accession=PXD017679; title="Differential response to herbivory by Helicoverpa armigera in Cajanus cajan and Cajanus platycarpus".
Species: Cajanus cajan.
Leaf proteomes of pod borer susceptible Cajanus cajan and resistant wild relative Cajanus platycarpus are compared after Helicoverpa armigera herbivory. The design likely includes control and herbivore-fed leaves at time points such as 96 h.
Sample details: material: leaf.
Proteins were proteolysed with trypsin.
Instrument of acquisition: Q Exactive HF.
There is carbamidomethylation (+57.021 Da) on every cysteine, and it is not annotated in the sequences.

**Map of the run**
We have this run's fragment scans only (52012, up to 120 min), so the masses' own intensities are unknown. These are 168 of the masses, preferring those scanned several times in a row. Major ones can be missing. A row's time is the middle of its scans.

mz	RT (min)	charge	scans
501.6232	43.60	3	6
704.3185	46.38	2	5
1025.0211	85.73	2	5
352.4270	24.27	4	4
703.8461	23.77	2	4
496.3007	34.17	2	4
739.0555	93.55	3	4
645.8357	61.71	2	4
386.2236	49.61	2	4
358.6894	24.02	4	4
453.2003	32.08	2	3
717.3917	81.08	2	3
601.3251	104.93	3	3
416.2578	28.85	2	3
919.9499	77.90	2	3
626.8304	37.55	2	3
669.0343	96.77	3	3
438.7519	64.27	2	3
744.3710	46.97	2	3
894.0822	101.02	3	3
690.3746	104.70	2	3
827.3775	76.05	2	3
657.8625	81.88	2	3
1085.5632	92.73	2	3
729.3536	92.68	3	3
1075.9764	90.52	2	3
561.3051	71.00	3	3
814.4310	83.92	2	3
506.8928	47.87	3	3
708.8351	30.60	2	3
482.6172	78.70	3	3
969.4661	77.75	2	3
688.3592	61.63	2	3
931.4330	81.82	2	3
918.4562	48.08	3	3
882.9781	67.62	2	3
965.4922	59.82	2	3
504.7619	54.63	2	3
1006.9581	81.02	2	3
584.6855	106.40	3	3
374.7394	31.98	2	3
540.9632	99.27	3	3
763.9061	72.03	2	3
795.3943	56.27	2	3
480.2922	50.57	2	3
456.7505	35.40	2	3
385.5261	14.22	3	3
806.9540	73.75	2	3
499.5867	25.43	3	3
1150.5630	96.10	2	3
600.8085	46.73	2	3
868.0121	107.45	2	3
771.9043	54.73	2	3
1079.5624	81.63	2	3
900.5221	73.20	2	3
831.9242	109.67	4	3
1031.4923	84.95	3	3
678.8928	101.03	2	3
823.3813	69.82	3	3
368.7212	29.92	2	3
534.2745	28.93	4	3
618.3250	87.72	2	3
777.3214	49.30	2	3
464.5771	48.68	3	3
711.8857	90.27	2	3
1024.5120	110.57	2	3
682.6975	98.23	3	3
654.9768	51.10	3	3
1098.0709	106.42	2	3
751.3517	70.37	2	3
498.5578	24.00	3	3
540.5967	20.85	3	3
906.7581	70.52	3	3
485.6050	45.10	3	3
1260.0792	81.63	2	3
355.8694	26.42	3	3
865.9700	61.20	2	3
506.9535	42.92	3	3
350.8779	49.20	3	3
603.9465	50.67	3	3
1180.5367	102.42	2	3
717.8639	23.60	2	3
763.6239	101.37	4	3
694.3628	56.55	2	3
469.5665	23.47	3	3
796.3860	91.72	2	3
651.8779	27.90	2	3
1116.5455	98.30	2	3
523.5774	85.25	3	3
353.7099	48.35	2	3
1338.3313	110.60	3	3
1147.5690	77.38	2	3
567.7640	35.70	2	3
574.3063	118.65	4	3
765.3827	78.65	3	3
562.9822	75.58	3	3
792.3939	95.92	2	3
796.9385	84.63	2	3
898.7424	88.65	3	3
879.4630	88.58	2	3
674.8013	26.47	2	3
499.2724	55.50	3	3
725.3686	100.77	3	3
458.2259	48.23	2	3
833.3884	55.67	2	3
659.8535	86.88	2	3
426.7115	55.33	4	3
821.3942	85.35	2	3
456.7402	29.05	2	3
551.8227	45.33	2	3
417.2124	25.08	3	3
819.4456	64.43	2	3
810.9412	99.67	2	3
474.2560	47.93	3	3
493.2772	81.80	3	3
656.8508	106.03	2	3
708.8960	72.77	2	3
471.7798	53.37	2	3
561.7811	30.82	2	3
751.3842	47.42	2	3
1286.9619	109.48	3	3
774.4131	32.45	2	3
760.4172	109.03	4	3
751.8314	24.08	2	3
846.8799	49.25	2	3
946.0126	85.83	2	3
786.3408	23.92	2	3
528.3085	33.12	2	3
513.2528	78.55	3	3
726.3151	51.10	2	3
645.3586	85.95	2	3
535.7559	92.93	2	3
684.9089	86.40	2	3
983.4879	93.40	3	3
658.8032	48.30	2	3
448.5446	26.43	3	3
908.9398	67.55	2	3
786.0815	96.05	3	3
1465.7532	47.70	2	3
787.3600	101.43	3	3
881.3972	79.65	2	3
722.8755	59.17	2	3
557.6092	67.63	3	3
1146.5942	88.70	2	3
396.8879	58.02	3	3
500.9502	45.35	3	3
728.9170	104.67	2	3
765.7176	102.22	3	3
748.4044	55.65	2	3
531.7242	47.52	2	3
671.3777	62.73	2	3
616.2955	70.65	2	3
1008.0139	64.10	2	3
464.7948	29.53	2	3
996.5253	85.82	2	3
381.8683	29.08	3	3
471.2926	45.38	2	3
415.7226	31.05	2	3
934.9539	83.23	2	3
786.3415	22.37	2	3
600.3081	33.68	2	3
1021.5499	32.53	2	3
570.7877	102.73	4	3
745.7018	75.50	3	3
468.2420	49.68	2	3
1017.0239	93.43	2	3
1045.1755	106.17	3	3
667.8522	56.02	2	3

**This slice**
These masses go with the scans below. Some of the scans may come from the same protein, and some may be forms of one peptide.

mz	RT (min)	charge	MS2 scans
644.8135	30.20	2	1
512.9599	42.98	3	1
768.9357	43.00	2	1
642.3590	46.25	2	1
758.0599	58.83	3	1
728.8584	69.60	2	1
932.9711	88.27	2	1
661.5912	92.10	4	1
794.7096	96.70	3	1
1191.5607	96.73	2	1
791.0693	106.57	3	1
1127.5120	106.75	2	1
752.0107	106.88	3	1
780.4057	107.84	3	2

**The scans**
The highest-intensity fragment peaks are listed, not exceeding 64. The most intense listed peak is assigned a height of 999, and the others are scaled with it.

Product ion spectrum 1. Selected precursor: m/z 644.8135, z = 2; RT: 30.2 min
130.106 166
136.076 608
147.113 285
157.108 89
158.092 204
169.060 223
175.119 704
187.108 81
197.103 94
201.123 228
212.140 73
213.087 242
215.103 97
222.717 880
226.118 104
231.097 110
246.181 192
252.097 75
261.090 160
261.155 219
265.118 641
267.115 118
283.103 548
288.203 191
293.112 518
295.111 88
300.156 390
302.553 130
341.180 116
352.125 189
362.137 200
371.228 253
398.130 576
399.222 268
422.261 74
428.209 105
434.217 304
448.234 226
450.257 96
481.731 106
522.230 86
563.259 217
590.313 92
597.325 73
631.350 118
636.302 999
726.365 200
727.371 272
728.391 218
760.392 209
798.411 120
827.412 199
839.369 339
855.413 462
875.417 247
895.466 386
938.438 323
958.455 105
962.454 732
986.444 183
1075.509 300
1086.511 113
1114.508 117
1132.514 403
Possible sequences:
1. RGHVFEEMQR: very strong, 99%
Fragment annotation: 157.108 y1-H2O, 158.092 y1-NH3, 175.119 y1, 197.103 b2-NH3, 422.261 a4, 428.209 b7(2+), 434.217 y3, 450.257 b4, 563.259 y4, 597.325 b5, 636.302 parent-NH3(2+), 726.365 b6, 827.412 a7, 839.369 y6, 855.413 b7, 938.438 y7, 958.455 a8, 986.444 b8, 1075.509 y8, 1086.511 a9, 1114.508 b9, 1132.514 y9

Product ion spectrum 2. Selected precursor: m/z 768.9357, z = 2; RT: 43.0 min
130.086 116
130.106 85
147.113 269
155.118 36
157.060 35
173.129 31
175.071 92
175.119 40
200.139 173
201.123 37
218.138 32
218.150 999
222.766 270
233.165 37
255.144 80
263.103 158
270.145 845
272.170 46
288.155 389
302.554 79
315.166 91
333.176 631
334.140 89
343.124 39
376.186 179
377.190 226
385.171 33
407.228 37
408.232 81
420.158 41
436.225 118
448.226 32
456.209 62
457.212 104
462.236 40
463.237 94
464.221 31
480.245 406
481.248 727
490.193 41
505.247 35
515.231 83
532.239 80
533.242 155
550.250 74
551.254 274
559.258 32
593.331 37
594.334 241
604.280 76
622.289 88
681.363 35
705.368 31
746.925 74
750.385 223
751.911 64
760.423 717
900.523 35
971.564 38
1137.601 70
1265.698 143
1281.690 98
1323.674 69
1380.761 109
Possible sequences: no confident match

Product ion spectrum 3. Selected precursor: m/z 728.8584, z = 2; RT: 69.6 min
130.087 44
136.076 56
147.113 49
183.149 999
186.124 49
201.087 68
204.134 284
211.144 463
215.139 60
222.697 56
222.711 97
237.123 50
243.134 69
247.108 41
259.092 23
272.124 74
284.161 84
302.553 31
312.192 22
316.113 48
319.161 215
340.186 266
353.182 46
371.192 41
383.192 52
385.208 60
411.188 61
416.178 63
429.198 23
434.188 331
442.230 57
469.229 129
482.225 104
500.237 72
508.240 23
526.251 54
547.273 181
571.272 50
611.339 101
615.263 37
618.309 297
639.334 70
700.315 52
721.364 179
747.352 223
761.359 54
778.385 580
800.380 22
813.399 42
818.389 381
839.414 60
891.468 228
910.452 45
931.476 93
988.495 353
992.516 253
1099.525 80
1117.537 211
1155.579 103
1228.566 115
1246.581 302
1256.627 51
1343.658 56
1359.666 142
Possible sequences:
1. PLEEGLAEAIDDGK: very strong, 99%
Fragment annotation: 130.087 y1-NH3, 147.113 y1, 183.149 a2, 186.124 y2-H2O, 201.087 int AE, 204.134 y2, 211.144 b2, 215.139 int LE-CO, 243.134 int LE, 259.092 int EE, 272.124 int AEA, 312.192 a3, 316.113 int EEG, 319.161 y3, 340.186 b3, 371.192 int EGLA, 385.208 int LAEA, 416.178 y4-H2O, 429.198 int LEEG, 434.188 y4, 469.229 b4, 508.240 b5-H2O, 526.251 b5, 547.273 y5, 611.339 a6, 618.309 y6, 639.334 b6, 747.352 y7, 800.380 y8-H2O, 818.389 y8, 839.414 b8, 910.452 b9, 931.476 y9, 988.495 y10, 1099.525 y11-H2O, 1117.537 y11, 1228.566 y12-H2O, 1246.581 y12, 1359.666 y13

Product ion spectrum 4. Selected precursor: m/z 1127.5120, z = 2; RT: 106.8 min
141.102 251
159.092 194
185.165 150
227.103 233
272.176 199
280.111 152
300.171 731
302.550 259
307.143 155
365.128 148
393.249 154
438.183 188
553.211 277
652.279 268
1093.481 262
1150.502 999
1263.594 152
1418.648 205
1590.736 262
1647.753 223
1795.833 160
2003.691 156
Possible sequences:
1. IWCFGPETLGPNMVVDMCK: very strong, 99%
Fragment annotation: 159.092 Imm-W, 227.103 int PE, 272.176 a2, 300.171 b2, 307.143 y2, 365.128 int CFG, 438.183 y3, 553.211 y4, 652.279 y5, 1093.481 y9, 1150.502 y10, 1263.594 y11, 1590.736 y14, 1647.753 y15

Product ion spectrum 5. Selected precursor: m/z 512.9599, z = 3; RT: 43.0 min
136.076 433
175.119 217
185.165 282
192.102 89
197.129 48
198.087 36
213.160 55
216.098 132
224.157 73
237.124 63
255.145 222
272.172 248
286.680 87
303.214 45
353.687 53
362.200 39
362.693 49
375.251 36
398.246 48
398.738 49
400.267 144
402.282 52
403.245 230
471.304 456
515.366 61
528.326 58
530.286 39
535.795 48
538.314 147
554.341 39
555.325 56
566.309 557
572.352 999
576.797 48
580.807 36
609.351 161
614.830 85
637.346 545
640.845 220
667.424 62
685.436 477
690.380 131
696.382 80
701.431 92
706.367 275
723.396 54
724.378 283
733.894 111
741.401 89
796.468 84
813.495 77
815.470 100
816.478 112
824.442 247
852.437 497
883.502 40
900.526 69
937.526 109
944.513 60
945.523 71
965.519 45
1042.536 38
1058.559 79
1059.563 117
Possible sequences:
1. RVFYASQLTAKPR: very strong, 99%
Fragment annotation: 136.076 Imm-Y, 175.119 y1, 198.087 int SQ-H2O, 216.098 int SQ, 255.145 y2-NH3, 272.172 y2, 286.680 y5(2+), 353.687 b6-H2O(2+), 362.693 b6(2+), 375.251 a3, 398.246 y7-H2O(2+), 398.738 y7-NH3(2+), 400.267 y3, 403.245 b3, 471.304 y4, 538.314 a4, 554.341 y5-H2O, 555.325 y5-NH3, 566.309 b4, 572.352 y5, 609.351 a5, 637.346 b5, 667.424 y6-H2O, 685.436 y6, 696.382 a6, 706.367 b6-H2O, 724.378 b6, 796.468 y7-NH3, 813.495 y7, 824.442 a7, 852.437 b7, 883.502 y8-NH3, 900.526 y8, 937.526 a8, 965.519 b8

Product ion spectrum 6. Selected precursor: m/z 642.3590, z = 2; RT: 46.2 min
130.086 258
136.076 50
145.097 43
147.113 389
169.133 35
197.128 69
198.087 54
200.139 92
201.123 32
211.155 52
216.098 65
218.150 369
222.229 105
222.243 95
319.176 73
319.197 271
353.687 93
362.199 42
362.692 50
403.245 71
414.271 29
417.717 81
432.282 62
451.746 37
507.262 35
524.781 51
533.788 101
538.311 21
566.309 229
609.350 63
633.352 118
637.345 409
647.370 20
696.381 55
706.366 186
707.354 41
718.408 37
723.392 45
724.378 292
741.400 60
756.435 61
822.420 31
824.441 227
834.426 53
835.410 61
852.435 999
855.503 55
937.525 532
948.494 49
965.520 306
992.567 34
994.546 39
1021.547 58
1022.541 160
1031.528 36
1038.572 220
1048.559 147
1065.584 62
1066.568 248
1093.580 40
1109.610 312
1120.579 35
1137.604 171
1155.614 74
Relative to scan 5, the neutral mass is about 253.15 Da lighter. Shared peaks include that scan's b3, b4, b5, b6, b6(2+), b7 and b8. Moved by the same mass: scan 5's y3 to 147.113 (y1 here), y4 to 218.150 (y2 here), y5 to 319.197 (y3 here), y6 to 432.282 (y4 here), y8 to 647.370 (y6 here).
Possible sequences:
1. RVFYASQLTAK: very strong, 99%
Fragment annotation: 130.086 y1-NH3, 136.076 Imm-Y, 147.113 y1, 198.087 int SQ-H2O, 200.139 y2-H2O, 201.123 y2-NH3, 216.098 int SQ, 218.150 y2, 319.176 b5(2+), 319.197 y3, 353.687 b6-H2O(2+), 362.692 b6(2+), 403.245 b3, 414.271 y4-H2O, 417.717 b7-H2O(2+), 432.282 y4, 524.781 b9-H2O(2+), 533.788 b9(2+), 538.311 a4, 566.309 b4, 609.350 a5, 633.352 parent-H2O(2+), 637.345 b5, 647.370 y6, 696.381 a6, 706.366 b6-H2O, 707.354 b6-NH3, 718.408 y7, 724.378 b6, 824.441 a7, 834.426 b7-H2O, 835.410 b7-NH3, 852.435 b7, 937.525 a8, 948.494 b8-NH3, 965.520 b8, 1038.572 a9, 1048.559 b9-H2O, 1066.568 b9, 1109.610 a10, 1120.579 b10-NH3, 1137.604 b10

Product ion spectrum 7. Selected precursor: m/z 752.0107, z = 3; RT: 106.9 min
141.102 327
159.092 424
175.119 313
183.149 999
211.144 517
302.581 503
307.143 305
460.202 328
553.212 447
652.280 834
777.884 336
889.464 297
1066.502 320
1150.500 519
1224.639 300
The same neutral mass as scan 4, in a different charge state and at about the same time. Recurring here: that scan's y2, y4, y5 and y10.
Possible sequences:
1. IWCFGPETLGPNMVVDMCK: strong, 90%
Fragment annotation: 159.092 Imm-W, 307.143 y2, 460.202 b3, 553.212 y4, 652.280 y5, 1150.500 y10

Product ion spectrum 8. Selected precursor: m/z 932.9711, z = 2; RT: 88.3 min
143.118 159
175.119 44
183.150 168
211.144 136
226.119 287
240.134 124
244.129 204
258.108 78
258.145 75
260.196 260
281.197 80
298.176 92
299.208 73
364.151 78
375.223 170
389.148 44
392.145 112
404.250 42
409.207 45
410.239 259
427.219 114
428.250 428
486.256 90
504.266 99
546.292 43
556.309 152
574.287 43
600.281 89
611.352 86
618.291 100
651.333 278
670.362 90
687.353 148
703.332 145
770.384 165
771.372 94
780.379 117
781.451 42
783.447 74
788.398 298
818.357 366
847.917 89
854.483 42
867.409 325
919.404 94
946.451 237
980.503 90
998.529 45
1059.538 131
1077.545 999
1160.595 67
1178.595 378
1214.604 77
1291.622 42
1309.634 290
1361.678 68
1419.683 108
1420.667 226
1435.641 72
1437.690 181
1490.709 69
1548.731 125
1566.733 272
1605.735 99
Possible sequences:
1. GLKEQMTPLSEFEDKL: very strong, 99%
Fragment annotation: 143.118 a2, 183.150 int PL-CO, 211.144 int PL, 240.134 int KE-H2O, 244.129 int DK, 258.108 int EQ, 258.145 int KE, 260.196 y2, 281.197 b3-H2O, 298.176 int PLS, 299.208 b3, 364.151 int SEF, 375.223 y3, 389.148 int EQM, 392.145 int FED, 410.239 b4-H2O, 427.219 int PLSE, 428.250 b4, 486.256 y4-H2O, 504.266 y4, 556.309 b5, 574.287 int PLSEF, 651.333 y5, 687.353 b6, 703.332 int PLSEFE, 770.384 b7-H2O, 771.372 b7-NH3, 780.379 y6, 788.398 b7, 847.917 y14(2+), 867.409 y7, 980.503 y8, 998.529 b9, 1059.538 y9-H2O, 1077.545 y9, 1178.595 y10, 1214.604 b11, 1291.622 y11-H2O, 1309.634 y11, 1361.678 b12, 1419.683 y12-H2O, 1420.667 y12-NH3, 1437.690 y12, 1490.709 b13, 1548.731 y13-H2O, 1566.733 y13, 1605.735 b14

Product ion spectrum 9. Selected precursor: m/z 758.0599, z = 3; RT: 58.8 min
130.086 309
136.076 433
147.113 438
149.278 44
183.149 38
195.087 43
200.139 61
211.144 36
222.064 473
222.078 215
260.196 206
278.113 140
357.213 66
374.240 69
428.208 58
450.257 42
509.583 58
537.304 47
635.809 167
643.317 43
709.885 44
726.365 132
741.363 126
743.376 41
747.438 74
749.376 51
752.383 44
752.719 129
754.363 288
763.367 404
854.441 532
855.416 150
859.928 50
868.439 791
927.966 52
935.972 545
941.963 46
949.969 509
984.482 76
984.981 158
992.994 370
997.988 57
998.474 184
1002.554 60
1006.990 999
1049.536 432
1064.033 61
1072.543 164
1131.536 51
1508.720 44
Compared with scan 1, this peptide measures about 983.55 Da heavier. Shared peaks include scan 1's b4, b6, b7 and b7(2+).
Possible sequences:
1. RGHVFEEMQRPGTPLYNIK: very strong, 99%
Fragment annotation: 130.086 y1-NH3, 136.076 Imm-Y, 147.113 y1, 183.149 int PL-CO, 195.087 int GH, 211.144 int PL, 260.196 y2, 278.113 int YN, 357.213 y3-NH3, 374.240 y3, 428.208 b7(2+), 450.257 b4, 537.304 y4, 635.809 b10(2+), 726.365 b6, 747.438 y6, 752.383 parent-NH3(3+), 754.363 b13-H2O(2+), 763.367 b13(2+), 855.416 b7, 859.928 b15-NH3(2+), 868.439 b15(2+), 949.969 b16(2+), 997.988 b17-H2O(2+), 998.474 b17-NH3(2+), 1002.554 y9, 1006.990 b17(2+), 1049.536 y18-H2O(2+)

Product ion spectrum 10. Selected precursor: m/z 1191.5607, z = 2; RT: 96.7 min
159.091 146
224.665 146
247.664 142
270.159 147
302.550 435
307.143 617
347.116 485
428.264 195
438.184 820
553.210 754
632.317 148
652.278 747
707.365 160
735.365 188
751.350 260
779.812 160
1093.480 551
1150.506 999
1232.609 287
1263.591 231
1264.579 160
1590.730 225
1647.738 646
Relative to scan 7, this peptide measures about 128.10 Da heavier. Shared peaks include that scan's y2, y4, y5 and y10.
Possible sequences:
1. KIWCFGPETLGPNMVVDMCK: very strong, 99%
Fragment annotation: 159.091 Imm-W, 307.143 y2, 347.116 int WC, 428.264 b3, 438.184 y3, 553.210 y4, 652.278 y5, 707.365 a5, 735.365 b5, 751.350 y6, 1093.480 y9, 1150.506 y10, 1232.609 b10, 1263.591 y11, 1590.730 y14, 1647.738 y15

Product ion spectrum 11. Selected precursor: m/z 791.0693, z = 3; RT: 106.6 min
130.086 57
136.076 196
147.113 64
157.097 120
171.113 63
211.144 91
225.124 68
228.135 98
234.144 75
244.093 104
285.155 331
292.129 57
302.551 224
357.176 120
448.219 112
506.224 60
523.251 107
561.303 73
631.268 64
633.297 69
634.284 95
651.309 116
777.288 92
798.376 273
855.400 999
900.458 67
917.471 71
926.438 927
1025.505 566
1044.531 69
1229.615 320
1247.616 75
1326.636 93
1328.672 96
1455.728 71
Possible sequences:
1. GVQYLNEIKDSVVAGFQW(diox)ASK: strong, 90%
Fragment annotation: 130.086 y1-NH3, 136.076 Imm-Y, 147.113 y1, 157.097 b2, 171.113 int VA, 228.135 int VQ, 234.144 y2, 244.093 int NE, 285.155 b3, 292.129 int QY, 357.176 int LNE, 448.219 b4, 506.224 y4-NH3, 523.251 y4, 561.303 b5, 633.297 y5-H2O, 634.284 y5-NH3, 651.309 y5, 798.376 y6, 855.400 y7, 917.471 b8, 926.438 y8, 1025.505 y9, 1229.615 b11-H2O, 1247.616 b11, 1326.636 y12

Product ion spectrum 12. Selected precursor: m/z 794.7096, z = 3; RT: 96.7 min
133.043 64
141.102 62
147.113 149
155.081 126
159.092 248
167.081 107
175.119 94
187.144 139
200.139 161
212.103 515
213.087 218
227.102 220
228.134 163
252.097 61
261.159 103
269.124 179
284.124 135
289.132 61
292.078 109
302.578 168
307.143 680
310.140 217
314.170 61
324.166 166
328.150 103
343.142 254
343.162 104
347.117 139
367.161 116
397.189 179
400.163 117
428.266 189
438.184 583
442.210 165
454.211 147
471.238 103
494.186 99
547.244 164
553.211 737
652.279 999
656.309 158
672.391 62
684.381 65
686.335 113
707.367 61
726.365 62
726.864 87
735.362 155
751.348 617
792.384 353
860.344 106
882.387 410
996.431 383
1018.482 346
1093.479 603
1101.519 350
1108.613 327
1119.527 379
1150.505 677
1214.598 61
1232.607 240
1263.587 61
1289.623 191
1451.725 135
The same neutral mass as scan 10, in a different charge state and at about the same time. Shared peaks include that scan's y2, y3, y4, y5, y6, y9, y10 and y11.
Possible sequences:
1. KIWCFGPETLGPNMVVDMCK: very strong, 99%
Fragment annotation: 133.043 Imm-C(cam), 147.113 y1, 155.081 int GP, 159.092 Imm-W, 212.103 int PN, 227.102 int PE, 269.124 int GPN, 284.124 int GPE, 289.132 y2-H2O, 292.078 int MC, 307.143 y2, 310.140 int PET-H2O, 314.170 int VVD, 328.150 int PET, 343.142 int PNM, 347.117 int WC, 400.163 int GPNM, 428.266 b3, 438.184 y3, 442.210 int PNMV, 494.186 int WCF, 547.244 y9(2+), 553.211 y4, 652.279 y5, 656.309 int PNMVVD, 707.367 a5, 735.362 b5, 751.348 y6, 792.384 b6, 882.387 y7, 996.431 y8, 1018.482 b8, 1093.479 y9, 1101.519 b9-H2O, 1119.527 b9, 1150.505 y10, 1214.598 b10-H2O, 1232.607 b10, 1263.587 y11, 1289.623 b11

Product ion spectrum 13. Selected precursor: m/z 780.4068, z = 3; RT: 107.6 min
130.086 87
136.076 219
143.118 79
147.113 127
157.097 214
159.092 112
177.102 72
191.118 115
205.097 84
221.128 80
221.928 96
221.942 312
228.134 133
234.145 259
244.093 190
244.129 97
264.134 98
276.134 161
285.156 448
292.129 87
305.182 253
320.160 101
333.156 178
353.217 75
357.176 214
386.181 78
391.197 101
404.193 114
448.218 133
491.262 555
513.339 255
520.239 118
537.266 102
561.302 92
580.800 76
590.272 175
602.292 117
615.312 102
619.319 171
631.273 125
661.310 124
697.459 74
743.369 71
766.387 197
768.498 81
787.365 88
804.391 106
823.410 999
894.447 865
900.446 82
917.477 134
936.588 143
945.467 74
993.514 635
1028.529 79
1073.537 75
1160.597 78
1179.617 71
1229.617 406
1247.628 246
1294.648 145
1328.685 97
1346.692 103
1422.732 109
Against scan 11, the neutral mass is about 31.99 Da lighter. The peaks in common include scan 11's b2, b3, b4, b5, b8, b11, y1 and y2. Shifted by that mass: that scan's y4 to 491.262, y5 to 619.319, y6 to 766.387, y7 to 823.410, y8 to 894.447.
Possible sequences:
1. GVQYLNEIKDSVVAGFQWASK: very strong, 99%
Fragment annotation: 130.086 y1-NH3, 136.076 Imm-Y, 147.113 y1, 157.097 b2, 159.092 Imm-W, 177.102 int GF-CO, 205.097 int GF, 228.134 int VQ, 234.145 y2, 244.093 int NE, 244.129 int KD, 264.134 int QY-CO, 276.134 int FQ, 285.156 b3, 292.129 int QY, 305.182 y3, 333.156 int GFQ, 357.176 int LNE, 386.181 int QWA, 391.197 int VQY, 404.193 int AGFQ, 448.218 b4, 491.262 y4, 520.239 int YLNE, 561.302 b5, 580.800 b10(2+), 602.292 y5-NH3, 615.312 b11-H2O(2+), 619.319 y5, 766.387 y6, 787.365 b7-NH3, 804.391 b7, 823.410 y7, 894.447 y8, 900.446 b8-NH3, 917.477 b8, 993.514 y9, 1160.597 b10, 1179.617 y11, 1229.617 b11-H2O, 1247.628 b11, 1294.648 y12, 1328.685 b12-H2O, 1346.692 b12, 1422.732 y13

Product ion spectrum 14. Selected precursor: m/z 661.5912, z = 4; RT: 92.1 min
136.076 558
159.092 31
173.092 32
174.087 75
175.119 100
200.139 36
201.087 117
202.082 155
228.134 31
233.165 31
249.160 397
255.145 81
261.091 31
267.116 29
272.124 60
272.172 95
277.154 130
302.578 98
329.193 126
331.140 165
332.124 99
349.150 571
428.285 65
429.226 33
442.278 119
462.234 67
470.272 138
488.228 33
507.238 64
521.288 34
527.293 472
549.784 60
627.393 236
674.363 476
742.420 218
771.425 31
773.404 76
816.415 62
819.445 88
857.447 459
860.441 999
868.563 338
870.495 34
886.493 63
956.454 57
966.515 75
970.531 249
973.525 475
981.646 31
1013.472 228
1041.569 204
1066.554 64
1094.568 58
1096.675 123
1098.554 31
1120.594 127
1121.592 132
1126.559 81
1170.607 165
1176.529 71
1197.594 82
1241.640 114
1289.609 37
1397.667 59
Possible sequences:
1. LYMEARPLEEGLAEAIDDGKIGPR: very strong, 99%
Fragment annotation: 136.076 Imm-Y, 175.119 y1, 249.160 a2, 255.145 y2-NH3, 272.124 int AEA, 272.172 y2, 277.154 b2, 329.193 y3, 429.226 y8(2+), 442.278 y4, 488.228 int MEAR, 521.288 y10(2+), 627.393 y6, 742.420 y7, 857.447 y8, 970.531 y9, 1041.569 y10, 1170.607 y11, 1241.640 y12, 1289.609 b11

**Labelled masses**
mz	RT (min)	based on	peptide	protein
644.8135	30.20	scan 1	RGHVFEEMQR	Elongation factor 2 (A0A151S2W2)
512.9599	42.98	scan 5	RVFYASQLTAKPR	Elongation factor 2 (A0A151S2W2)
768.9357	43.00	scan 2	no label	-
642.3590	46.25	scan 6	RVFYASQLTAK	Elongation factor 2 (A0A151S2W2)
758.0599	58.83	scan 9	RGHVFEEMQRPGTPLYNIK	Elongation factor 2 (A0A151S2W2)
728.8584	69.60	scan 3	PLEEGLAEAIDDGK	Elongation factor 2 (A0A151S2W2)
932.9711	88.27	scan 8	GLKEQMTPLSEFEDKL	Elongation factor 2 (A0A151S2W2)
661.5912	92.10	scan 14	LYMEARPLEEGLAEAIDDGKIGPR	Elongation factor 2 (A0A151S2W2)
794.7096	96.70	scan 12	KIWCFGPETLGPNMVVDMCK	Elongation factor 2 (A0A151S2W2)
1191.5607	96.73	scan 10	KIWCFGPETLGPNMVVDMCK	Elongation factor 2 (A0A151S2W2)
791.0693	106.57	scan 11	GVQYLNEIKDSVVAGFQW(diox)ASK	Elongation factor 2 (A0A151S2W2)
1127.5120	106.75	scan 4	IWCFGPETLGPNMVVDMCK	Elongation factor 2 (A0A151S2W2)
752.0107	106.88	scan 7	IWCFGPETLGPNMVVDMCK	Elongation factor 2 (A0A151S2W2)
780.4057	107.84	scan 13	GVQYLNEIKDSVVAGFQWASK	Elongation factor 2 (A0A151S2W2)

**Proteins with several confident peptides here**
- Scans 1, 3, 4, 5, 6, 7, 8, 9, 10, 11, 12, 13 and 14: 10 peptides of Elongation factor 2 (KK1_029179, A0A151S2W2). These scans cover residues 575-598, 621-661, 700-712, 740-758 and 816-831 of its 831 residues.